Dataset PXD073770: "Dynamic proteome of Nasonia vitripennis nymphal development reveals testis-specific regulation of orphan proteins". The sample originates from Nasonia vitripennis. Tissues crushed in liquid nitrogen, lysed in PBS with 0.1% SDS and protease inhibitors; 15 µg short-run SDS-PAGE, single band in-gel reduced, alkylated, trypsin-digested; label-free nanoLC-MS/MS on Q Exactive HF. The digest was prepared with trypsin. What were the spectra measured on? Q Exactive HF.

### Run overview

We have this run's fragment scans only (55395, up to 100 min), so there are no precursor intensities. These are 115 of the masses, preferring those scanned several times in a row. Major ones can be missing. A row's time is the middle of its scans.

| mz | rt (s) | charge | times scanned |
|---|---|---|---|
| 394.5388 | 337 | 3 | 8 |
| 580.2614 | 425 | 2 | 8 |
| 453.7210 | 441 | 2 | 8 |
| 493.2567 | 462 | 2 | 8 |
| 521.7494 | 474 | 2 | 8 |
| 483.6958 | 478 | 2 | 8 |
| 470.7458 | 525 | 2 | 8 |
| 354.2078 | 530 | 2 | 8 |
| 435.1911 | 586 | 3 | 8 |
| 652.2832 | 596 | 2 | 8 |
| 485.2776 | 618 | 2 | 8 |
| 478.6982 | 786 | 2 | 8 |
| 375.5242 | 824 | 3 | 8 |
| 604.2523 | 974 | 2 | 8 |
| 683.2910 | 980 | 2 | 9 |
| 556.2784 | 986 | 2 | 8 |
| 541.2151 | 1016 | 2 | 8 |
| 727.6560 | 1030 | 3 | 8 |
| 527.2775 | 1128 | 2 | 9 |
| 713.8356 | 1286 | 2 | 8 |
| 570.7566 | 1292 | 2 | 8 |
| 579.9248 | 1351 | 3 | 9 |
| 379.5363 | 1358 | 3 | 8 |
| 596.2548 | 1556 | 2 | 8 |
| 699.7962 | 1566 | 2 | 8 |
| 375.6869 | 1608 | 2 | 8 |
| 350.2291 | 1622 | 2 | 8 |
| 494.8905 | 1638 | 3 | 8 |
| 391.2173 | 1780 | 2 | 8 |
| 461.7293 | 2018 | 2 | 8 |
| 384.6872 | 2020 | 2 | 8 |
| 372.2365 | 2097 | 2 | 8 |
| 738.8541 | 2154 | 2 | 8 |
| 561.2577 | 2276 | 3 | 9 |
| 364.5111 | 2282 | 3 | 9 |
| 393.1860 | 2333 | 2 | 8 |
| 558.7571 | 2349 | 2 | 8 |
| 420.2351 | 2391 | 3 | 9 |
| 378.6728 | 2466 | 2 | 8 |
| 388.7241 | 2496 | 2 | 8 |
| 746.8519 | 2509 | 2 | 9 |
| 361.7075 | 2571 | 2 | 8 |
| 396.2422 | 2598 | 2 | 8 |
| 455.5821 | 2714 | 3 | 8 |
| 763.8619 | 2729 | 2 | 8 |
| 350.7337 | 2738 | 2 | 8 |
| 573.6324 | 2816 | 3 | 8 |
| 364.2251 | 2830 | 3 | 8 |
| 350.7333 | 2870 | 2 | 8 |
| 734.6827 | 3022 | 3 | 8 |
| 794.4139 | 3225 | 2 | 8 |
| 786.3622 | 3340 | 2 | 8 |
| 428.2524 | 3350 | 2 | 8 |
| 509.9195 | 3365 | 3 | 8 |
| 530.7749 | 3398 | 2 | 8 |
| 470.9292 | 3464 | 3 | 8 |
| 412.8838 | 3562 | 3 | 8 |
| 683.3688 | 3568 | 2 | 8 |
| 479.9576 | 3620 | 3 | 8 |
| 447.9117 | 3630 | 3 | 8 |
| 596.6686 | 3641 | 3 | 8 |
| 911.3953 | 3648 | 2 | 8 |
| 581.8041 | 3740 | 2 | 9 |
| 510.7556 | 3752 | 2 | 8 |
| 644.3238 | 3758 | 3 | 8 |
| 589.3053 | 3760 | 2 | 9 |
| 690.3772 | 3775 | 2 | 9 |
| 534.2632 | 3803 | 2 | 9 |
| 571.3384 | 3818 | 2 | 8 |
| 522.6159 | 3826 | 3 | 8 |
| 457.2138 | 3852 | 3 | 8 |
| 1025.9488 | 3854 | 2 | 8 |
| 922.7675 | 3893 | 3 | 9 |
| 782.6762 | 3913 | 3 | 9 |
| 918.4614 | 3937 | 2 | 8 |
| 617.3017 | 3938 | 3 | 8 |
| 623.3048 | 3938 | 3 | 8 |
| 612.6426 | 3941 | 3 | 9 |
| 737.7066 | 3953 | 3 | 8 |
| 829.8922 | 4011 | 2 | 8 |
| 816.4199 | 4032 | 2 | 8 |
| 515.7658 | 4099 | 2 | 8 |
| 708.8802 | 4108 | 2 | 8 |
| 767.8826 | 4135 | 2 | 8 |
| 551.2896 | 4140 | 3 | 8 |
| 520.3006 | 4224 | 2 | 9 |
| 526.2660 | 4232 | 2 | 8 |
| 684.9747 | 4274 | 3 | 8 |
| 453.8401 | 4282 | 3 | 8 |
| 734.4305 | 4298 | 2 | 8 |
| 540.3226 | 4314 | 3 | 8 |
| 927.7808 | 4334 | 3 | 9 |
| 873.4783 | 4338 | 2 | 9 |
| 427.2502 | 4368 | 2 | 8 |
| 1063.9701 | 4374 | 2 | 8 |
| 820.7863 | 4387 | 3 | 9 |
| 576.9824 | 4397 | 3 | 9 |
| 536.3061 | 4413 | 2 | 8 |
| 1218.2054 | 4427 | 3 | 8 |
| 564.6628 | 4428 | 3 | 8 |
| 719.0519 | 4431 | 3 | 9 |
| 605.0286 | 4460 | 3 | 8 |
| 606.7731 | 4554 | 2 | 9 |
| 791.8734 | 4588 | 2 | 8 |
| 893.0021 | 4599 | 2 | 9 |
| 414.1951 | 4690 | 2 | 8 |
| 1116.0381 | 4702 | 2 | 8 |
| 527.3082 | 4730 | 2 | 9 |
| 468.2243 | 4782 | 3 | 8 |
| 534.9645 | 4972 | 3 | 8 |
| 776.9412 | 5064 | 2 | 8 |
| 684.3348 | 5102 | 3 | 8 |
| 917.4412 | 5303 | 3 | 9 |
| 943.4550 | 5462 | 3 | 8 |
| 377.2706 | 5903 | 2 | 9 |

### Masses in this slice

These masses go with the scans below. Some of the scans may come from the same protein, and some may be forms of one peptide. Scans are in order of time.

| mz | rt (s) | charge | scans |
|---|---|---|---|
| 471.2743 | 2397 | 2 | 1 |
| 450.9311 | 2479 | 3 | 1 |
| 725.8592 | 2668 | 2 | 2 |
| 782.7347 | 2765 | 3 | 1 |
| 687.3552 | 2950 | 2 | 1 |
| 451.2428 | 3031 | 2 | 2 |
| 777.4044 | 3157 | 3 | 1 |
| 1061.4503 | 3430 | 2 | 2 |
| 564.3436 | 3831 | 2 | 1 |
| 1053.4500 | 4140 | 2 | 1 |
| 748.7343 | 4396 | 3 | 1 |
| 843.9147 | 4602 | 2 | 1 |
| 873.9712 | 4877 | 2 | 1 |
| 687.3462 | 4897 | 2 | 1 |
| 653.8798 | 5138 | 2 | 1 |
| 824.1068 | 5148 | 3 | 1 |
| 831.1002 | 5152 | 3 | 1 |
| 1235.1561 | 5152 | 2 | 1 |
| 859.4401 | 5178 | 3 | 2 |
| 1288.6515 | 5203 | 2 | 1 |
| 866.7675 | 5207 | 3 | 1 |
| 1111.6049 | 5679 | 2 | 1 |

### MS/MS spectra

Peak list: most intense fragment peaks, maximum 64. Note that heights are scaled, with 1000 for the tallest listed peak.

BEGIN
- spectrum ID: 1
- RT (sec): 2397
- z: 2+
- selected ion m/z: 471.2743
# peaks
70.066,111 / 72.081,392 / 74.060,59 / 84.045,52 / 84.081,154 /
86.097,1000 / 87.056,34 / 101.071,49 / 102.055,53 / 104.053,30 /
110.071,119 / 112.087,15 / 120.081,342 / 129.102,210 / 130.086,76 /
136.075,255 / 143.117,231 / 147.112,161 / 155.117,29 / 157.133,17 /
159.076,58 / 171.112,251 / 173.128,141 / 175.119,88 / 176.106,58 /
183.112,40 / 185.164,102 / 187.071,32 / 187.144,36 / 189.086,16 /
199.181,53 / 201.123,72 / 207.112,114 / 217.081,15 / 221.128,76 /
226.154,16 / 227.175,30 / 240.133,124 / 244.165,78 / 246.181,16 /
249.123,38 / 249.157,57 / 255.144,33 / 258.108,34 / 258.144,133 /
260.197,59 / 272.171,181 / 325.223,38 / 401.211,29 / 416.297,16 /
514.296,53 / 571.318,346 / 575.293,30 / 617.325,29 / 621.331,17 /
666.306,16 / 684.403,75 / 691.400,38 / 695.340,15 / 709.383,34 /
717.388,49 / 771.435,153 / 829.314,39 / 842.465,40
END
Peak assignments: 175.12 is y(1) | 272.17 is y(2) | 401.21 is y(3) | 514.30 is y(4) | 571.32 is y(5) | 684.40 is y(6) | 771.44 is y(7) | 842.47 is y(8) | 171.11 is b(2) | 258.14 is b(3) | 255.14 is y(2)-NH3 | 240.13 is b(3)-H2O | 143.12 is a(2) | 159.08 is internal AS | 173.13 is internal SL-CO | 183.11 is internal SL-H2O | 201.12 is internal SL | 70.07 is imm. P | 72.08 is imm. V | 84.05 is imm. E-H2O | 86.10 is imm. L/I | 102.06 is imm. E | 112.09 is imm. R-NH3
Peptide call: VASLGLEPR (prob. 99%)

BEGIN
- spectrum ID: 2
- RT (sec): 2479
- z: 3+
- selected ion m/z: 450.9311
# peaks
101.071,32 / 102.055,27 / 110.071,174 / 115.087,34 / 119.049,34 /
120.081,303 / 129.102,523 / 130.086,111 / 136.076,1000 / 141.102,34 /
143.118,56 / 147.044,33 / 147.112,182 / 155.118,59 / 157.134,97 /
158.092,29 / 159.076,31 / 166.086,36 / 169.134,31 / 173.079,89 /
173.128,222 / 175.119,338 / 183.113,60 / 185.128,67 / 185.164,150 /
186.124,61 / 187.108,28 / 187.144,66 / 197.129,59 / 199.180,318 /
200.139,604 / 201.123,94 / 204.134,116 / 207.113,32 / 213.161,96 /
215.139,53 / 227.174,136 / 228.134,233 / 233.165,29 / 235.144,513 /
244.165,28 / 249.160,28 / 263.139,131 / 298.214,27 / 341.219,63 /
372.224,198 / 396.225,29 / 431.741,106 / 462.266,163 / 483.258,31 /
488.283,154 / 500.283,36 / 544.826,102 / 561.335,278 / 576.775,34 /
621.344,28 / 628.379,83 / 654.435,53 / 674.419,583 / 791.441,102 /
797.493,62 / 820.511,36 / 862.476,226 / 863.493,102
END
Peak assignments: 147.11 is y(1) | 204.13 is y(2) | 372.22 is y(4) | 500.28 is y(5) | 628.38 is y(6) | 791.44 is y(7) | 396.23 is y(7)++ | 862.48 is y(8) | 431.74 is y(8)++ | 488.28 is y(9)++ | 544.83 is y(10)++ | 263.14 is b(2) | 129.10 is y(1)-H2O | 130.09 is y(1)-NH3 | 186.12 is y(2)-H2O | 187.11 is y(2)-NH3 | 483.26 is y(5)-NH3 | 235.14 is a(2) | 298.21 is internal LLA | 101.07 is imm. Q | 136.08 is imm. Y
Peptide call: YVLLAYKQPAGK (prob. 99%)

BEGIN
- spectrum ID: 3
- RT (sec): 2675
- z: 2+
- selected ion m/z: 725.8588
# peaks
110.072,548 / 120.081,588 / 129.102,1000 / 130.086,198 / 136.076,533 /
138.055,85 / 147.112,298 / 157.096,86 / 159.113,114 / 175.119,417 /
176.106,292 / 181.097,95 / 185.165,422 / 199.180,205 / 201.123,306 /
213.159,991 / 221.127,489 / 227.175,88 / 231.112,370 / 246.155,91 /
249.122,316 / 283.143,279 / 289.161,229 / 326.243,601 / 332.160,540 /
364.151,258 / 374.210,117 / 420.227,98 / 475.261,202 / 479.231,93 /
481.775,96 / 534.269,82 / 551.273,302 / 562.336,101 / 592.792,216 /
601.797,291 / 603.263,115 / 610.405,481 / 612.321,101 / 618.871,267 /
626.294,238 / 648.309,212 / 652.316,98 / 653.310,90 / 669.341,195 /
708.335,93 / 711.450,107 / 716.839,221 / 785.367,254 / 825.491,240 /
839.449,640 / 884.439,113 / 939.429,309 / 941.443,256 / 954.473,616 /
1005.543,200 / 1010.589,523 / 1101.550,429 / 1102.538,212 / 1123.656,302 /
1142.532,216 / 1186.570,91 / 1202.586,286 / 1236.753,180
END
Peak assignments: 175.12 is y(1) | 246.16 is y(2) | 374.21 is y(3) | 475.26 is y(4) | 612.32 is y(5) | 669.34 is y(6) | 839.45 is y(8) | 420.23 is y(8)++ | 954.47 is y(9) | 1101.55 is y(10) | 551.27 is y(10)++ | 1202.59 is y(11) | 601.80 is y(11)++ | 652.32 is y(12)++ | 249.12 is b(2) | 592.79 is y(11)-H2O++ | 231.11 is b(2)-H2O | 332.16 is b(3)-H2O | 479.23 is b(4)-H2O | 221.13 is a(2) | 364.15 is internal TFD | 110.07 is imm. H | 120.08 is imm. F
Peptide call: FTTFDLGGHTQAR (prob. 99%)
Another precursor seems to contribute: LVIIANNTPPLRK [z=2] - 147.11 is y(1) | 213.16 is b(2) | 326.24 is b(3) | 610.41 is y(5) | 711.45 is y(6) | 825.49 is y(7) | 1123.66 is y(10)

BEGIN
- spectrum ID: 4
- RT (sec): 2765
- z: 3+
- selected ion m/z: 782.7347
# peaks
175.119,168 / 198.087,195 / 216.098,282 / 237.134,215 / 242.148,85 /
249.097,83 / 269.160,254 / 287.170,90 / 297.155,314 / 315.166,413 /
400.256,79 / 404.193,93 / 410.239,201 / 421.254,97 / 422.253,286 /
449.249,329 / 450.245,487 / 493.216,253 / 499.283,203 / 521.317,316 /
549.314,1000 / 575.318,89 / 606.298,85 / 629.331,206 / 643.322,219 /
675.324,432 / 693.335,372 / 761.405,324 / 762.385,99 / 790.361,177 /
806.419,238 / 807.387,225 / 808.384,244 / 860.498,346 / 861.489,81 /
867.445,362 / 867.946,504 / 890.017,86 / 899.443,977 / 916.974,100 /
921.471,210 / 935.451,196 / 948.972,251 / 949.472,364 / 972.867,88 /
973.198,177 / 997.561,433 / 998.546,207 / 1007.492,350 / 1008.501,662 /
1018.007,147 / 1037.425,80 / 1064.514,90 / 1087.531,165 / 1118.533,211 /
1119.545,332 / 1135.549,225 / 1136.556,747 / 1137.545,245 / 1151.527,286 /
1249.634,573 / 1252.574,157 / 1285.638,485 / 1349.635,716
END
Peak assignments: 175.12 is y(1) | 493.22 is y(4) | 606.30 is y(5) | 693.34 is y(6) | 806.42 is y(7) | 935.45 is y(8) | 1064.51 is y(9) | 1151.53 is y(10) | 1252.57 is y(11) | 1349.64 is y(12) | 675.32 is y(12)++ | 899.44 is y(16)++ | 948.97 is y(17)++ | 450.25 is b(4) | 549.31 is b(5) | 860.50 is b(8) | 997.56 is b(9) | 499.28 is b(9)++ | 1087.53 is y(10)-CH4SO | 1285.64 is y(12)-CH4SO | 643.32 is y(12)-CH4SO++ | 867.45 is y(16)-CH4SO++ | 916.97 is y(17)-CH4SO++ | 1008.50 is y(18)-H2O++ | 629.33 is b(6)-NH3 | 762.39 is b(14)-NH3++ | 422.25 is a(4) | 521.32 is a(5) | 761.41 is precursor-CH4SO+++ | 237.13 is internal HV | 449.25 is internal PTLH | 867.95 is y(16)-CH4SO++ isotope | 949.47 is y(17)++ isotope
Peptide call: LAQHVPTLHPTSEELSIGNM(ox)R (prob. 99%)

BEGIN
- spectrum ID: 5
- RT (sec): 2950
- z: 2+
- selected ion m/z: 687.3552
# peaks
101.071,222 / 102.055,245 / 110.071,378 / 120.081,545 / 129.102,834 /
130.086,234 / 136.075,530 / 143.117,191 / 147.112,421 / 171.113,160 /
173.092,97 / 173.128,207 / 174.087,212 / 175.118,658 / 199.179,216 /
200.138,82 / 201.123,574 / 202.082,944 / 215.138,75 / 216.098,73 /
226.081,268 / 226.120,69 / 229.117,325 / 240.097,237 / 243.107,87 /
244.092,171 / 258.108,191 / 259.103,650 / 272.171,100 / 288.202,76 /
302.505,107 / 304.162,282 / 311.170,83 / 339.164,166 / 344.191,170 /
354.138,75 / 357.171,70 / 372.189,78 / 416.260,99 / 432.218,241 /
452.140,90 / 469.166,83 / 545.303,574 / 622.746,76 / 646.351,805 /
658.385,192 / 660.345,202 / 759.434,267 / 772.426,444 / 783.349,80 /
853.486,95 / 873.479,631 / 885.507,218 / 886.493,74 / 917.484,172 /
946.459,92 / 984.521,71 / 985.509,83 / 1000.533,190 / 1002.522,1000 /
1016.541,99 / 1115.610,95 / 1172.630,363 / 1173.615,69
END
Peak assignments: 175.12 is y(1) | 304.16 is y(2) | 432.22 is y(3) | 545.30 is y(4) | 646.35 is y(5) | 759.43 is y(6) | 873.48 is y(7) | 1002.52 is y(8) | 1115.61 is y(9) | 1172.63 is y(10) | 202.08 is b(2) | 259.10 is b(3) | 372.19 is b(4) | 984.52 is y(8)-H2O | 174.09 is a(2) | 344.19 is a(4) | 143.12 is internal GI-CO | 171.11 is internal GI | 215.14 is internal LT | 216.10 is internal EN-CO | 226.08 is internal EN-H2O | 240.10 is internal QE-H2O | 244.09 is internal EN | 258.11 is internal QE | 101.07 is imm. Q | 102.06 is imm. E
Peptide call: NSGIENLTLQER (prob. 99%)

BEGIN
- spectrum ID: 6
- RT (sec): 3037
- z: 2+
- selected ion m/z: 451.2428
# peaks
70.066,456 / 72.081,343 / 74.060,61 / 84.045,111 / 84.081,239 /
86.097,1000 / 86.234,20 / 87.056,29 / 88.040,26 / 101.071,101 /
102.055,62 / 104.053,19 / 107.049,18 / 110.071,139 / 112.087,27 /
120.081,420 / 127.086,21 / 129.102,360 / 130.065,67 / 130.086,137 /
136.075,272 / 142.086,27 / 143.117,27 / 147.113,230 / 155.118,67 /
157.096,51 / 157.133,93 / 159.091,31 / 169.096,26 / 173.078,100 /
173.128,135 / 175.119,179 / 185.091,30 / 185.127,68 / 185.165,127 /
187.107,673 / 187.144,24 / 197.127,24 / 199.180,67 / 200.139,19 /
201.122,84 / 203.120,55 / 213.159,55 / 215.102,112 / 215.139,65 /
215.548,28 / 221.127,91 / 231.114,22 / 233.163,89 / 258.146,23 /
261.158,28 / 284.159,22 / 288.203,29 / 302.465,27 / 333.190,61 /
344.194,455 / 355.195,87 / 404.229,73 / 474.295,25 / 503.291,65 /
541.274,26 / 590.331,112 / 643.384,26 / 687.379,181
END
Peak assignments: 147.11 is y(1) | 333.19 is y(2) | 404.23 is y(3) | 503.29 is y(4) | 590.33 is y(5) | 687.38 is y(6) | 344.19 is y(6)++ | 215.10 is b(2) | 129.10 is y(1)-H2O | 130.09 is y(1)-NH3 | 88.04 is a(1) | 187.11 is a(2) | 284.16 is a(3) | 258.15 is internal SVA | 355.20 is internal PSVA | 541.27 is internal PSVAW | 70.07 is imm. P | 72.08 is imm. V | 84.08 is imm. K-NH3 | 159.09 is imm. W
Peptide call: DVPSVAWK (prob. 99%)

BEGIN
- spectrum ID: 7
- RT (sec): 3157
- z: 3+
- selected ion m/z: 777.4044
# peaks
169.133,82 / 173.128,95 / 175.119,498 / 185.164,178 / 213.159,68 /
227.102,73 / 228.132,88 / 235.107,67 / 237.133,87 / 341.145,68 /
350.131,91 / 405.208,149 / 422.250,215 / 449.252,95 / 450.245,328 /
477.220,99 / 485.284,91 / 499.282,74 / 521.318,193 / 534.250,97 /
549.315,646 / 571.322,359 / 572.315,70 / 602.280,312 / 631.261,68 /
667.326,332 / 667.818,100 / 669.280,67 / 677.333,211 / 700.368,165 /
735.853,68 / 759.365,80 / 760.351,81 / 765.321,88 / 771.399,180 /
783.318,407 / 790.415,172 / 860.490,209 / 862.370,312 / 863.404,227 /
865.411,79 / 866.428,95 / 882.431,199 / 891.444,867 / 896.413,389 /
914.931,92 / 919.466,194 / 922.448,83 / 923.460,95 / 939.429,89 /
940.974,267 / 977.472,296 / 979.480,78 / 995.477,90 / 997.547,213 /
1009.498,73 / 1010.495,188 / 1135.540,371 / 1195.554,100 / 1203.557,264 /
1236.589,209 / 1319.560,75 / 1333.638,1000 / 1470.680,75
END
Against scan 4, this peptide measures about 15.99 Da lighter. Recurring here: that scan's b(4), b(5), b(8), b(9), b(9)++ and y(1). Shifted by that mass: scan 4's y(4) to 477.22, y(6) to 677.33, y(7) to 790.42, y(8) to 919.47, y(10) to 1135.54.
Peak assignments: 175.12 is y(1) | 477.22 is y(4) | 677.33 is y(6) | 790.42 is y(7) | 919.47 is y(8) | 1135.54 is y(10) | 1236.59 is y(11) | 1333.64 is y(12) | 667.33 is y(12)++ | 1470.68 is y(13) | 735.85 is y(13)++ | 891.44 is y(16)++ | 940.97 is y(17)++ | 1009.50 is y(18)++ | 450.25 is b(4) | 549.32 is b(5) | 860.49 is b(8) | 997.55 is b(9) | 499.28 is b(9)++ | 882.43 is y(16)-H2O++ | 422.25 is a(4) | 521.32 is a(5) | 771.40 is precursor-H2O+++ | 237.13 is internal HV | 449.25 is internal PTLH
Peptide call: LAQHVPTLHPTSEELSIGNMR (prob. 99%)

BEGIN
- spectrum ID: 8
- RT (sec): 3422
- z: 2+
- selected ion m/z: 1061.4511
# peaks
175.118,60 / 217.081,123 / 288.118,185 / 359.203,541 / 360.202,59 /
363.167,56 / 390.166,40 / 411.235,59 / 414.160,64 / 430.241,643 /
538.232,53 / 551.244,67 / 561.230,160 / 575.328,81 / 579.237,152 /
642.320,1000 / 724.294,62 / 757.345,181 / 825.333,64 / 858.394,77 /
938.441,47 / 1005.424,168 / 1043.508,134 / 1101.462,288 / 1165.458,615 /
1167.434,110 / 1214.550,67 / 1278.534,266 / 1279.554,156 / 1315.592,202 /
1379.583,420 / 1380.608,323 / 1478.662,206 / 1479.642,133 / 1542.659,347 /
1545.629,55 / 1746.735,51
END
Peak assignments: 175.12 is y(1) | 359.20 is y(3) | 430.24 is y(4) | 642.32 is y(6) | 757.35 is y(7) | 858.39 is y(8) | 1005.42 is y(9) | 1165.46 is y(10) | 1278.53 is y(11) | 1379.58 is y(12) | 1542.66 is y(13) | 1746.74 is y(15) | 217.08 is b(2) | 288.12 is b(3) | 579.24 is b(6) | 1101.46 is y(10)-CH4SO | 1214.55 is y(11)-CH4SO | 1315.59 is y(12)-CH4SO | 1478.66 is y(13)-CH4SO | 414.16 is b(5)-H2O | 561.23 is b(6)-H2O | 724.29 is b(7)-H2O | 825.33 is b(8)-H2O | 551.24 is a(6) | 363.17 is internal ASGF | 538.23 is internal YTIC(cam)
Peptide call: SEASGFYTIC(cam)M(ox)TDPDAPSR picked at isotope +1 (prob. 99%)

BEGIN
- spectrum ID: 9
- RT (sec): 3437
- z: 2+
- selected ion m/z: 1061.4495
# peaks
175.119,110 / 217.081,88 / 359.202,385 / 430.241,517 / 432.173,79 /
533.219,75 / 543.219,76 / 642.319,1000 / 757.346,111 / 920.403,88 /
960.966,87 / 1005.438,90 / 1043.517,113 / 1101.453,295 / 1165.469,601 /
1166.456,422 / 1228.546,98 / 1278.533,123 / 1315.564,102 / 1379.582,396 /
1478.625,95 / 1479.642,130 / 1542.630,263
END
Peak assignments: 175.12 is y(1) | 359.20 is y(3) | 430.24 is y(4) | 642.32 is y(6) | 757.35 is y(7) | 1005.44 is y(9) | 1165.47 is y(10) | 1278.53 is y(11) | 1379.58 is y(12) | 1542.63 is y(13) | 217.08 is b(2) | 432.17 is b(5) | 1101.45 is y(10)-CH4SO
Peptide call: SEASGFYTIC(cam)M(ox)TDPDAPSR picked at isotope +1 (prob. 99%)

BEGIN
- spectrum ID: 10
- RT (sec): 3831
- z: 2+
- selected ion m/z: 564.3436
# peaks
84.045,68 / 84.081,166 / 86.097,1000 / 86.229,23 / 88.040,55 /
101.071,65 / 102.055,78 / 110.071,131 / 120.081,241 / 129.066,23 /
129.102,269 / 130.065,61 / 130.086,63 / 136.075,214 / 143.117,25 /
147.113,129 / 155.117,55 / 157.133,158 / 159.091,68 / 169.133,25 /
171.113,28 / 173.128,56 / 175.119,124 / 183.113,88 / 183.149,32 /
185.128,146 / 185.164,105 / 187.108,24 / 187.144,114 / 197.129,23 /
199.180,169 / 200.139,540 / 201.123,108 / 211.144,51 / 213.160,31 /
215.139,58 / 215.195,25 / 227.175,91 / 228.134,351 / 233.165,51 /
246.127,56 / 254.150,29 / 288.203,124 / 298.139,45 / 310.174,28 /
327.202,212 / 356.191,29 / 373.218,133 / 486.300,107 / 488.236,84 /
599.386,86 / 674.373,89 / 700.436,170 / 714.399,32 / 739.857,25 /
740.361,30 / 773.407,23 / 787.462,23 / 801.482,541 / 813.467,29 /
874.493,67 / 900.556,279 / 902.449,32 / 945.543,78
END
Peak assignments: 175.12 is y(1) | 373.22 is y(3) | 486.30 is y(4) | 599.39 is y(5) | 700.44 is y(6) | 801.48 is y(7) | 900.56 is y(8) | 228.13 is b(2) | 327.20 is b(3) | 356.19 is y(3)-NH3 | 310.17 is b(3)-NH3 | 200.14 is a(2) | 173.13 is internal VT-CO | 183.11 is internal VT-H2O | 183.15 is internal IP-CO | 185.16 is internal LV-CO | 187.14 is internal TI-CO | 197.13 is internal TI-H2O | 199.18 is internal II-CO | 201.12 is internal VT | 211.14 is internal IP | 213.16 is internal LV | 215.14 is internal TI | 227.18 is internal II | 86.10 is imm. L/I
Peptide call: NLVTTIIPTR (prob. 99%)

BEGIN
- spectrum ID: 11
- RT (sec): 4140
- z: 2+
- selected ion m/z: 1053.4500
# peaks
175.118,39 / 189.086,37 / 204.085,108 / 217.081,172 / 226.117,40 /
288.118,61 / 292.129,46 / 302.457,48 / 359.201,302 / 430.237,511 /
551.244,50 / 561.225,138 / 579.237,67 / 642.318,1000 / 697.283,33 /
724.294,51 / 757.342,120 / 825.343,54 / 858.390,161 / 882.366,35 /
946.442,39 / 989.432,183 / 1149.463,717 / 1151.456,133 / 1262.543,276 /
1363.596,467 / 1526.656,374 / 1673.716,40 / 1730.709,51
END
Peak assignments: 175.12 is y(1) | 359.20 is y(3) | 430.24 is y(4) | 642.32 is y(6) | 757.34 is y(7) | 858.39 is y(8) | 989.43 is y(9) | 1149.46 is y(10) | 1262.54 is y(11) | 1363.60 is y(12) | 1526.66 is y(13) | 1673.72 is y(14) | 217.08 is b(2) | 288.12 is b(3) | 579.24 is b(6) | 561.23 is b(6)-H2O | 724.29 is b(7)-H2O | 825.34 is b(8)-H2O | 189.09 is a(2) | 551.24 is a(6) | 292.13 is internal SGF
Peptide call: SEASGFYTIC(cam)MTDPDAPSR picked at isotope +1 (prob. 99%)

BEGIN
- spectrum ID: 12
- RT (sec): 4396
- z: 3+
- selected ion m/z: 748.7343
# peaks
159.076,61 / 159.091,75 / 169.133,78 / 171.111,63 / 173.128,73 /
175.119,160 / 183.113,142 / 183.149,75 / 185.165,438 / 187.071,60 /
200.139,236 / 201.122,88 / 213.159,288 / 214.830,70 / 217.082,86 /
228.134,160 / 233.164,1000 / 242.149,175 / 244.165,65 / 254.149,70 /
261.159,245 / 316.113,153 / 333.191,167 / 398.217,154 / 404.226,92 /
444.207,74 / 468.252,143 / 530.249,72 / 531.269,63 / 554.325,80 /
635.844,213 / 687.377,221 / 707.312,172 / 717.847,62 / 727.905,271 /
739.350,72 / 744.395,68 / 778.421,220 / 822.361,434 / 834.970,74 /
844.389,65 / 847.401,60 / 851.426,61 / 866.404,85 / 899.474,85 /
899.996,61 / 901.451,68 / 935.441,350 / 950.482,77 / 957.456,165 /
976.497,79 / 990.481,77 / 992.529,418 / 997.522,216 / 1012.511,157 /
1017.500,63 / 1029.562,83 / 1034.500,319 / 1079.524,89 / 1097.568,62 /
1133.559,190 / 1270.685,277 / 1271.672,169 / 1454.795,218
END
Relative to scan 6, the neutral mass is about 1342.71 Da heavier. The peaks in common include that scan's y(2), y(3) and y(6).
Peak assignments: 333.19 is y(2) | 404.23 is y(3) | 687.38 is y(6) | 1029.56 is y(9) | 1454.80 is y(13) | 727.91 is y(13)++ | 778.42 is y(14)++ | 834.97 is y(15)++ | 899.47 is y(16)++ | 992.53 is y(18)++ | 261.16 is b(2) | 233.16 is a(2) | 316.11 is internal GEE | 554.33 is internal PTQVK | 159.09 is imm. W
Peptide call: FIGEELTPTQVKDVPSVAWK (prob. 90%)

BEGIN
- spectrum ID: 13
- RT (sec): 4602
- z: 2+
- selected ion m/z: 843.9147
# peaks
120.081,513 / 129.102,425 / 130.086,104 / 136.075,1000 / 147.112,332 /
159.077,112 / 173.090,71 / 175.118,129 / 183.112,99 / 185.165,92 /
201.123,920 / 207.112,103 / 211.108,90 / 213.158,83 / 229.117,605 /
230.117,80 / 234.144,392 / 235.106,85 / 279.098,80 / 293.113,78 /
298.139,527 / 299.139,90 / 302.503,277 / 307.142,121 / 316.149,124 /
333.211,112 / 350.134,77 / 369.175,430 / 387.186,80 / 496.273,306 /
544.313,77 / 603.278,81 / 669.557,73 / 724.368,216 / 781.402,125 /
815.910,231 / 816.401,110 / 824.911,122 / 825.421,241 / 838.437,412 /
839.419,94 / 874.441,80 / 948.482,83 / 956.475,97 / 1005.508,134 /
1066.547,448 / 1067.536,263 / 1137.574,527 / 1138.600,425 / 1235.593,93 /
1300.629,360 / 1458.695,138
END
Peak assignments: 147.11 is y(1) | 234.14 is y(2) | 333.21 is y(3) | 496.27 is y(4) | 1066.55 is y(9) | 1137.57 is y(10) | 1300.63 is y(11) | 1458.70 is y(13) | 229.12 is b(2) | 316.15 is b(3) | 387.19 is b(4) | 129.10 is y(1)-H2O | 130.09 is y(1)-NH3 | 211.11 is b(2)-H2O | 298.14 is b(3)-H2O | 369.18 is b(4)-H2O | 603.28 is b(6)-H2O | 201.12 is a(2) | 159.08 is internal SA | 207.11 is internal AY-CO | 235.11 is internal AY | 350.13 is internal YAD | 136.08 is imm. Y
Peptide call: DLSAYADINEVYVSK (prob. 99%)

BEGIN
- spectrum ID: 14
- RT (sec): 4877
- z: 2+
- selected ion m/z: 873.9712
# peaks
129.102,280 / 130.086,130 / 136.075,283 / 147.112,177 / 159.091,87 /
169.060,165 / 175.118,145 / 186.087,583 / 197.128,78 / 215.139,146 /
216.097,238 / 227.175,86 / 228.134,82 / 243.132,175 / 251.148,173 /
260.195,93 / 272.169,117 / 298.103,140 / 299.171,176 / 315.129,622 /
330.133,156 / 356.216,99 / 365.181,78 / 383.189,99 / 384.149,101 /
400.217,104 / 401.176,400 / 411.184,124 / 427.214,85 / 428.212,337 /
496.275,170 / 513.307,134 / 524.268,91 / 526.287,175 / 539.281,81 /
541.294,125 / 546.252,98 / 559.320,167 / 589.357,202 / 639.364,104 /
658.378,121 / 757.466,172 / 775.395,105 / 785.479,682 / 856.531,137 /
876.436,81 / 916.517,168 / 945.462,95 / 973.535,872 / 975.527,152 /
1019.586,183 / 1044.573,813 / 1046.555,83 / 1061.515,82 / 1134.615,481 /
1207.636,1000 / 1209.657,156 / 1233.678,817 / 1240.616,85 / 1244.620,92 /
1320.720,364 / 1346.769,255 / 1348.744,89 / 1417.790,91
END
Peak assignments: 175.12 is y(1) | 272.17 is y(2) | 559.32 is y(5) | 658.38 is y(6) | 757.47 is y(7) | 856.53 is y(8) | 1019.59 is y(9) | 1134.62 is y(10) | 1233.68 is y(11) | 1346.77 is y(12) | 1417.79 is y(13) | 216.10 is b(2) | 401.18 is b(4) | 384.15 is b(4)-NH3 | 299.17 is internal NAI | 136.08 is imm. Y
Peptide call: TNNAIVDYVVVSSLPR (prob. 99%)

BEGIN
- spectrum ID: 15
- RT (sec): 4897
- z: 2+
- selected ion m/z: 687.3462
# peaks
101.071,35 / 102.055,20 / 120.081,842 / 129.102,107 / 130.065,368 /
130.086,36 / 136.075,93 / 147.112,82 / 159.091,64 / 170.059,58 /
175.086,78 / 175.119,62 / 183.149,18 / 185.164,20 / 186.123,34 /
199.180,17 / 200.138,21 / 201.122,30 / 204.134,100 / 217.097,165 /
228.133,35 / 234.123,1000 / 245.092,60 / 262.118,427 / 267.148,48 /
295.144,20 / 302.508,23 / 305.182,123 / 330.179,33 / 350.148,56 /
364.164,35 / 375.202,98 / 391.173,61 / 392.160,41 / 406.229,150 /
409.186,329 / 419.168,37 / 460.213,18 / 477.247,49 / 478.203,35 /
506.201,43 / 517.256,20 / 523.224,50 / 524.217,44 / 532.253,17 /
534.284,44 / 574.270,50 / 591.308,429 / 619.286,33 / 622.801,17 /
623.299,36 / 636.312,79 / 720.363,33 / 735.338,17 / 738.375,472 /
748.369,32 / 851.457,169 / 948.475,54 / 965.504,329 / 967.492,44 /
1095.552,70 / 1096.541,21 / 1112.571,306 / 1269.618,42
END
Peak assignments: 147.11 is y(1) | 204.13 is y(2) | 305.18 is y(3) | 406.23 is y(4) | 534.28 is y(5) | 591.31 is y(6) | 738.38 is y(7) | 851.46 is y(8) | 965.50 is y(9) | 1112.57 is y(10) | 262.12 is b(2) | 409.19 is b(3) | 523.22 is b(4) | 636.31 is b(5) | 129.10 is y(1)-H2O | 130.09 is y(1)-NH3 | 186.12 is y(2)-H2O | 517.26 is y(5)-NH3 | 720.36 is y(7)-H2O | 948.48 is y(9)-NH3 | 1095.55 is y(10)-NH3 | 245.09 is b(2)-NH3 | 391.17 is b(3)-H2O | 392.16 is b(3)-NH3 | 506.20 is b(4)-NH3 | 619.29 is b(5)-NH3 | 234.12 is a(2) | 200.14 is internal NL-CO | 228.13 is internal NL | 267.15 is internal FF-CO | 295.14 is internal FF | 375.20 is internal FNL | 101.07 is imm. Q | 120.08 is imm. F
Peptide call: NFFNLFGQTTGK (prob. 99%)

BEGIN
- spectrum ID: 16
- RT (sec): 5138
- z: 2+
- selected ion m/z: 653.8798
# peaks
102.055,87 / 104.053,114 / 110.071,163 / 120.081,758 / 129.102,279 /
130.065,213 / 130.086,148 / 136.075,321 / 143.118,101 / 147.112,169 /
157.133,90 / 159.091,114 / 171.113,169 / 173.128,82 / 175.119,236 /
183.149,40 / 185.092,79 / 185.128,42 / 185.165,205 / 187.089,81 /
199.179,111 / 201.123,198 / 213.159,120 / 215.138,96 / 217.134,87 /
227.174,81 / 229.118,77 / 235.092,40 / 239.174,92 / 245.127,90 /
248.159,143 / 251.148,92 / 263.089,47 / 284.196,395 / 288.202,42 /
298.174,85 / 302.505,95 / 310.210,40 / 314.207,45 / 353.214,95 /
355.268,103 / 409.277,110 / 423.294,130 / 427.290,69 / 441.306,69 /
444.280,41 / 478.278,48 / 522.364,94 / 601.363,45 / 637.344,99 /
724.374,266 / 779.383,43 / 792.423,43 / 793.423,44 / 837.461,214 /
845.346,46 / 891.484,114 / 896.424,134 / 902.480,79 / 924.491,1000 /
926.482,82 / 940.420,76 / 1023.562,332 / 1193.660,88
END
Peak assignments: 175.12 is y(1) | 637.34 is y(4) | 724.37 is y(5) | 837.46 is y(6) | 924.49 is y(7) | 1023.56 is y(8) | 1193.66 is y(10) | 171.11 is b(2) | 284.20 is b(3) | 143.12 is a(2) | 136.08 is imm. Y | 159.09 is imm. W
Peptide call: LGLVSLSYLWR (prob. 99%)

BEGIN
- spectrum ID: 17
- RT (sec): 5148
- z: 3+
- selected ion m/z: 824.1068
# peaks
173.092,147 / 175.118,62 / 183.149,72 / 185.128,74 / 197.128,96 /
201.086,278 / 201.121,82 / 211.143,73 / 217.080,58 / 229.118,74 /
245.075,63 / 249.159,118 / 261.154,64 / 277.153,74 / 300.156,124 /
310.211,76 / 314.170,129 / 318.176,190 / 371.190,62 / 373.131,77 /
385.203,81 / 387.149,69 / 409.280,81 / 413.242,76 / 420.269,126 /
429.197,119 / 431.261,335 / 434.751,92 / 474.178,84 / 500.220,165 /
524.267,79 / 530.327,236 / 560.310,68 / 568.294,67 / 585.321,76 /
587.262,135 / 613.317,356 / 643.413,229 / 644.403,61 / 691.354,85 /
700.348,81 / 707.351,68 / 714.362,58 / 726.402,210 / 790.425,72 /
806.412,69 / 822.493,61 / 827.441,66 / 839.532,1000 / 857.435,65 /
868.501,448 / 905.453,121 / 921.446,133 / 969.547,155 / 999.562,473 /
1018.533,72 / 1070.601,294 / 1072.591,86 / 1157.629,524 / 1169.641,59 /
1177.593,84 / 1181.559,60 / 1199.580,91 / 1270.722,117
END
Peak assignments: 261.15 is y(2) | 318.18 is y(3) | 431.26 is y(4) | 530.33 is y(5) | 643.41 is y(6) | 839.53 is y(8) | 420.27 is y(8)++ | 999.56 is y(9) | 1070.60 is y(10) | 1157.63 is y(11) | 1270.72 is y(12) | 201.09 is b(2) | 314.17 is b(3) | 429.20 is b(4) | 613.32 is b(6) | 726.40 is b(7) | 827.44 is b(8) | 1199.58 is b(11) | 1181.56 is b(11)-H2O | 173.09 is a(2) | 585.32 is a(6) | 185.13 is internal AL | 197.13 is internal PV | 201.12 is internal LS | 217.08 is internal TD | 229.12 is internal LD | 245.08 is internal DE | 300.16 is internal LDA | 310.21 is internal PVL | 371.19 is internal EQL | 409.28 is internal PVLV | 474.18 is internal TDEQ
Peptide call: AELDALLTDEQLSAC(cam)PVLVLGNK picked at isotope +1 (prob. 99%)

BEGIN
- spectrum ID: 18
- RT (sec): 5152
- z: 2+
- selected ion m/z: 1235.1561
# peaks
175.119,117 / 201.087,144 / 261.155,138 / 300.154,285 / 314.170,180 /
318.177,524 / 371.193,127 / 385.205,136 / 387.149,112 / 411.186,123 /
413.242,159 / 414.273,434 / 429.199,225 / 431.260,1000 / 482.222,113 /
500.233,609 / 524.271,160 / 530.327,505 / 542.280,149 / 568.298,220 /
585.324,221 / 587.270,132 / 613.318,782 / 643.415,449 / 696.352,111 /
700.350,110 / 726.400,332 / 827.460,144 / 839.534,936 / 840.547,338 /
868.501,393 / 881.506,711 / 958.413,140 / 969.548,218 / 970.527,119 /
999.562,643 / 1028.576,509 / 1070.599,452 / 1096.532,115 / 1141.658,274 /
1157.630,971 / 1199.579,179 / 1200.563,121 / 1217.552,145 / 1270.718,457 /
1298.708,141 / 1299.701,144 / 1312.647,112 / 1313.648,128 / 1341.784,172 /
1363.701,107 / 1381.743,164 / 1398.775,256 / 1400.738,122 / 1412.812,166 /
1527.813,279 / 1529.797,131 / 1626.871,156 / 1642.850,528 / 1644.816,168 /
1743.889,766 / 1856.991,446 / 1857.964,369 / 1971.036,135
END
Peak assignments: 261.16 is y(2) | 318.18 is y(3) | 431.26 is y(4) | 530.33 is y(5) | 643.42 is y(6) | 839.53 is y(8) | 999.56 is y(9) | 1070.60 is y(10) | 1157.63 is y(11) | 1270.72 is y(12) | 1398.78 is y(13) | 1527.81 is y(14) | 1642.85 is y(15) | 1743.89 is y(16) | 1856.99 is y(17) | 201.09 is b(2) | 314.17 is b(3) | 429.20 is b(4) | 500.23 is b(5) | 613.32 is b(6) | 726.40 is b(7) | 1199.58 is b(11) | 1312.65 is b(12) | 1381.74 is y(13)-NH3 | 411.19 is b(4)-H2O | 482.22 is b(5)-H2O | 585.32 is a(6) | 300.15 is internal LDA | 371.19 is internal EQL | 413.24 is internal LDAL | 1313.65 is b(12) isotope
Peptide call: AELDALLTDEQLSAC(cam)PVLVLGNK (prob. 90%)

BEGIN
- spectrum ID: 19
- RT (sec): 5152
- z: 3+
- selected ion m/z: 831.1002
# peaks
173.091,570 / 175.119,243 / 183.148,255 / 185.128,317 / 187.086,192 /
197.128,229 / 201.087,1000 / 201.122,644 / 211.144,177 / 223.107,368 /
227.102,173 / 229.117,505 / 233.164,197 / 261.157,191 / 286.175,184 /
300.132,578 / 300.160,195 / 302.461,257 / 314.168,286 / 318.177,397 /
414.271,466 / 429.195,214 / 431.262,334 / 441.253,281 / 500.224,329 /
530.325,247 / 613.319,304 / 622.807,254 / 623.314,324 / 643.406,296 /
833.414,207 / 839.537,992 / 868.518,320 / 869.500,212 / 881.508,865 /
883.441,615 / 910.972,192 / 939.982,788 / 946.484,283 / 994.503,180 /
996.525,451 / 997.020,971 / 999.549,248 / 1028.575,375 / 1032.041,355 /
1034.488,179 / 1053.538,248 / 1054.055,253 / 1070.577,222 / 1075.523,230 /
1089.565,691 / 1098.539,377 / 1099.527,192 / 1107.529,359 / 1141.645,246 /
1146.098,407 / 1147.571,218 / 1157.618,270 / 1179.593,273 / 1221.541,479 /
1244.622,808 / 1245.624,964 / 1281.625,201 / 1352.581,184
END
Relative to scan 18, this peptide measures about 21.98 Da heavier. Recurring here: scan 18's y(2), y(3), y(4), y(5), y(6), y(8), y(9) and y(11). Moved by the same mass: scan 18's b(11) to 1221.54.
Peak assignments: 261.16 is y(2) | 318.18 is y(3) | 431.26 is y(4) | 530.33 is y(5) | 643.41 is y(6) | 839.54 is y(8) | 999.55 is y(9) | 1157.62 is y(11) | 883.44 is y(16)++ | 939.98 is y(17)++ | 996.53 is y(18)++ | 1032.04 is y(19)++ | 1089.57 is y(20)++ | 1146.10 is y(21)++ | 201.09 is b(2) | 314.17 is b(3) | 429.20 is b(4) | 613.32 is b(6) | 1221.54 is b(11) | 173.09 is a(2) | 286.18 is a(3) | 997.02 is y(18)++ isotope
Peptide call: AELDALLTDEQLSAC(cam)PVLVLGNK plus a sodium ion in place of a proton (+21.982 Da), site not determined (prob. 90%)

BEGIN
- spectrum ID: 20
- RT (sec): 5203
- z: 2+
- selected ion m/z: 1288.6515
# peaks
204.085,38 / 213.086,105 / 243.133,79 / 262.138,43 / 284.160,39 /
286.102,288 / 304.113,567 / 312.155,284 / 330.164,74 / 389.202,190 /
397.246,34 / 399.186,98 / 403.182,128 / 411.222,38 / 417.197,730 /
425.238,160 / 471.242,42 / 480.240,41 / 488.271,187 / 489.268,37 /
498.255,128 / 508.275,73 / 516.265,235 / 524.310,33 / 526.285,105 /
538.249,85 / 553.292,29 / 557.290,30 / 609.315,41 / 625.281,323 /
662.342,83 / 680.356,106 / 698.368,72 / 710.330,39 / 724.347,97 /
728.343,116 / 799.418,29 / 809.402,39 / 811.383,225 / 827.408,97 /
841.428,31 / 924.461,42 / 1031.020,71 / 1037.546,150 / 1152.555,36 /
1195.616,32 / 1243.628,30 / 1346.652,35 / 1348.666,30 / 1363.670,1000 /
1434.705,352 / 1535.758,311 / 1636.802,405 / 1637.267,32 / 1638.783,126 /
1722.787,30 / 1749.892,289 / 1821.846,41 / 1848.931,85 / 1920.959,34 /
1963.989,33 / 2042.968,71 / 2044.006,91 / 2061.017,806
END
Peak assignments: 262.14 is y(2) | 538.25 is y(4) | 625.28 is y(5) | 724.35 is y(6) | 811.38 is y(7) | 924.46 is y(8) | 1037.55 is y(9) | 1363.67 is y(12) | 1434.71 is y(13) | 1535.76 is y(14) | 1636.80 is y(15) | 1749.89 is y(16) | 1848.93 is y(17) | 1963.99 is y(18) | 2061.02 is y(19) | 1031.02 is y(19)++ | 304.11 is b(3) | 417.20 is b(4) | 516.27 is b(5) | 728.34 is b(7) | 827.41 is b(8) | 1346.65 is y(12)-NH3 | 2044.01 is y(19)-NH3 | 286.10 is b(3)-H2O | 399.19 is b(4)-H2O | 498.26 is b(5)-H2O | 710.33 is b(7)-H2O | 809.40 is b(8)-H2O | 1195.62 is b(12)-H2O | 389.20 is a(4) | 488.27 is a(5) | 799.42 is a(8) | 213.09 is internal PD | 243.13 is internal EI | 312.16 is internal VPD | 330.16 is internal SEI | 411.22 is internal VPDV | 425.24 is internal IVPD | 526.29 is internal PDVLT | 553.29 is internal PNDLL
Peptide call: SSEIVPDVLTTAPNDLLSVSFEDK (prob. 99%)

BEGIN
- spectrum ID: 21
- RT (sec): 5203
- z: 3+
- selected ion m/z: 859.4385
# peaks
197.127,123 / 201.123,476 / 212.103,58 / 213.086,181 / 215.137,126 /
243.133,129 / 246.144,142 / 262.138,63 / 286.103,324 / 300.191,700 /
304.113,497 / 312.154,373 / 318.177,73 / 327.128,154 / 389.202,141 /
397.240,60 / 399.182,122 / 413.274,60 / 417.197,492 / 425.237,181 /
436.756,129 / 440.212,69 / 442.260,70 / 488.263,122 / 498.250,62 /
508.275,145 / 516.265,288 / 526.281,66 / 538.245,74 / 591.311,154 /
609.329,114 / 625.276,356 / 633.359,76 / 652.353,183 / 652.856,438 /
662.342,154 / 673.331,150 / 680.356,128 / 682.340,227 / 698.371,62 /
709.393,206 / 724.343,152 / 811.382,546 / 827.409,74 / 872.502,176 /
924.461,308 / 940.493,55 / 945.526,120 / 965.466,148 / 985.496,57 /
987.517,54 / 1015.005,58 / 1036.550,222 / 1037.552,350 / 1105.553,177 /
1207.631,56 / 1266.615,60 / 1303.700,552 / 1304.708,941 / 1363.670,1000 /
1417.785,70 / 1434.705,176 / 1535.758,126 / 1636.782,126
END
Same neutral mass as scan 20, in a different charge state and at about the same time. Recurring here: that scan's y(6), y(7), y(8), y(9), y(12), y(13), y(14) and y(15).
Peak assignments: 262.14 is y(2) | 538.25 is y(4) | 625.28 is y(5) | 724.34 is y(6) | 811.38 is y(7) | 924.46 is y(8) | 1037.55 is y(9) | 1266.62 is y(11) | 1363.67 is y(12) | 682.34 is y(12)++ | 1434.71 is y(13) | 1535.76 is y(14) | 1636.78 is y(15) | 304.11 is b(3) | 417.20 is b(4) | 516.27 is b(5) | 827.41 is b(8) | 940.49 is b(9) | 673.33 is y(12)-H2O++ | 286.10 is b(3)-H2O | 399.18 is b(4)-H2O | 498.25 is b(5)-H2O | 389.20 is a(4) | 197.13 is internal VP | 201.12 is internal LS | 212.10 is internal PN | 213.09 is internal PD | 215.14 is internal LT | 243.13 is internal EI | 300.19 is internal LSV | 312.15 is internal VPD | 327.13 is internal PND | 413.27 is internal LLSV | 425.24 is internal IVPD | 440.21 is internal PNDL | 526.28 is internal PDVLT
Peptide call: SSEIVPDVLTTAPNDLLSVSFEDK (prob. 99%)

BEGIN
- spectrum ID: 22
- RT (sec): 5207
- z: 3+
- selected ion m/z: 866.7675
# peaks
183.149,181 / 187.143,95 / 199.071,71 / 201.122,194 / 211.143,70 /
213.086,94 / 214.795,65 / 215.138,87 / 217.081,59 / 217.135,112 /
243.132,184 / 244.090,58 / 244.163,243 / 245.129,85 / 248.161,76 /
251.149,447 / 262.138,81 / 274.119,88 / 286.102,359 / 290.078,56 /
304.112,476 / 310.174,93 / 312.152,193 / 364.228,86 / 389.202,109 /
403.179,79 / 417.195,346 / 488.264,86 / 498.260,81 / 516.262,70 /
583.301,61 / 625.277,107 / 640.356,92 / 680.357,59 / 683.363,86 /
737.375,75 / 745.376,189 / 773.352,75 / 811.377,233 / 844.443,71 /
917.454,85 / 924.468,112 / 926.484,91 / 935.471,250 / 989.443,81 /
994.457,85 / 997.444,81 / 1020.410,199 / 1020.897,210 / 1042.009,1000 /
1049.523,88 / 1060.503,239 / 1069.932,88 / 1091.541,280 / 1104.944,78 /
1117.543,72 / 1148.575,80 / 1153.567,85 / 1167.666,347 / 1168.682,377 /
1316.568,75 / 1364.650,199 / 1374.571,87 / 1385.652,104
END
Peak assignments: 262.14 is y(2) | 625.28 is y(5) | 811.38 is y(7) | 924.47 is y(8) | 1385.65 is y(12) | 1042.01 is y(19)++ | 1091.54 is y(20)++ | 304.11 is b(3) | 417.20 is b(4) | 516.26 is b(5) | 286.10 is b(3)-H2O | 389.20 is a(4) | 488.26 is a(5) | 312.15 is internal VPD
Peptide call: SSEIVPDVLTTAPNDLLSVSFEDK with a sodium ion in place of a proton (+21.982 Da) (unlocalised) (prob. 40%)

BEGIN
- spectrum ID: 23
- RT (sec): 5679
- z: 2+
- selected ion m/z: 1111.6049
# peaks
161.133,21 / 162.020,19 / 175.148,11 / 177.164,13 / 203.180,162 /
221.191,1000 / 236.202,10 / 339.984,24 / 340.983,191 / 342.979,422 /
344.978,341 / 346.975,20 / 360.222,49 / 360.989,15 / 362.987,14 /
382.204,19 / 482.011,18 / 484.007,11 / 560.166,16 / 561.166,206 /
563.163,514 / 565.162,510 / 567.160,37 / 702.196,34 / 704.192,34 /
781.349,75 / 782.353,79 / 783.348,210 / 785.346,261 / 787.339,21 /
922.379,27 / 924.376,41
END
Peak assignments: none
Peptide call: unidentified

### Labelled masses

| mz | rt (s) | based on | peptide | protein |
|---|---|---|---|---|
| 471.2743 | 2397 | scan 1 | VASLGLEPR | Diphthine--ammonia ligase (A0A7M7HJC8) |
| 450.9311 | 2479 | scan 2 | YVLLAYKQPAGK | Uncharacterized protein (A0A7M7IUD7) |
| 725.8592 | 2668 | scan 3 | FTTFDLGGHTQAR | small monomeric GTPase (K7IWW9) |
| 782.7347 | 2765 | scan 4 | LAQHVPTLHPTSEELSIGNM(ox)R | small monomeric GTPase (K7IWW9) |
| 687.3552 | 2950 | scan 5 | NSGIENLTLQER | Diphthine--ammonia ligase (A0A7M7HJC8) |
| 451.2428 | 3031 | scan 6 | DVPSVAWK | Uncharacterized protein (A0A7M7IUD7) |
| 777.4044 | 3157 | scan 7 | LAQHVPTLHPTSEELSIGNMR | small monomeric GTPase (K7IWW9) |
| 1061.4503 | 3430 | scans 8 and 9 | SEASGFYTIC(cam)M(ox)TDPDAPSR picked at isotope +1 | Uncharacterized protein (A0A7M7IUD7) |
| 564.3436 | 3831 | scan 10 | NLVTTIIPTR | Diphthine--ammonia ligase (A0A7M7HJC8) |
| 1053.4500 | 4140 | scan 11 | SEASGFYTIC(cam)MTDPDAPSR picked at isotope +1 | Uncharacterized protein (A0A7M7IUD7) |
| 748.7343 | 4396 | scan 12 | FIGEELTPTQVKDVPSVAWK | Uncharacterized protein (A0A7M7IUD7) |
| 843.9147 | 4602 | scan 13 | DLSAYADINEVYVSK | Diphthine--ammonia ligase (A0A7M7HJC8) |
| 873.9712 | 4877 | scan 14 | TNNAIVDYVVVSSLPR | Diphthine--ammonia ligase (A0A7M7HJC8) |
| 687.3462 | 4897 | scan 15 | NFFNLFGQTTGK | small monomeric GTPase (K7IWW9) |
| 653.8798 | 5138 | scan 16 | LGLVSLSYLWR | Diphthine--ammonia ligase (A0A7M7HJC8) |
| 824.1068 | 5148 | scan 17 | AELDALLTDEQLSAC(cam)PVLVLGNK picked at isotope +1 | small monomeric GTPase (K7IWW9) |
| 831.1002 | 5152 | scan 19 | AELDALLTDEQLSAC(cam)PVLVLGNK with a sodium ion in place of a proton (+21.982 Da) (unlocalised) | small monomeric GTPase (K7IWW9) |
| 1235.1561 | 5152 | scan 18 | AELDALLTDEQLSAC(cam)PVLVLGNK | small monomeric GTPase (K7IWW9) |
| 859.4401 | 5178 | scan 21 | SSEIVPDVLTTAPNDLLSVSFEDK | Uncharacterized protein (A0A7M7IUD7) |
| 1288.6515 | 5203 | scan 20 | SSEIVPDVLTTAPNDLLSVSFEDK | Uncharacterized protein (A0A7M7IUD7) |
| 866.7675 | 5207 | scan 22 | SSEIVPDVLTTAPNDLLSVSFEDK + a sodium ion in place of a proton (+21.982 Da) (site open) (only a guess) | Uncharacterized protein (A0A7M7IUD7), if the peptide is right |
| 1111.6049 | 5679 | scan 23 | unlabelled | - |

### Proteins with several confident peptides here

- Scans 1, 5, 10, 13, 14 and 16: 6 peptides of Diphthine--ammonia ligase (100116698, A0A7M7HJC8). These scans cover residues 129-139, 161-169, 246-257, 382-396, 539-554 and 681-690 of its 707 residues.
- Scans 2, 6, 8, 9, 11, 12, 20 and 21: 5 peptides of Uncharacterized protein (100124111, A0A7M7IUD7). These scans cover residues 27-50, 54-92 and 136-147 of its 206 residues. Scan 22 may belong here too.
- Scans 3, 4, 7, 15, 17, 18 and 19: 4 peptides of small monomeric GTPase (100119718, K7IWW9). These scans cover residues 45-78, 108-130 and 144-155 of its 193 residues.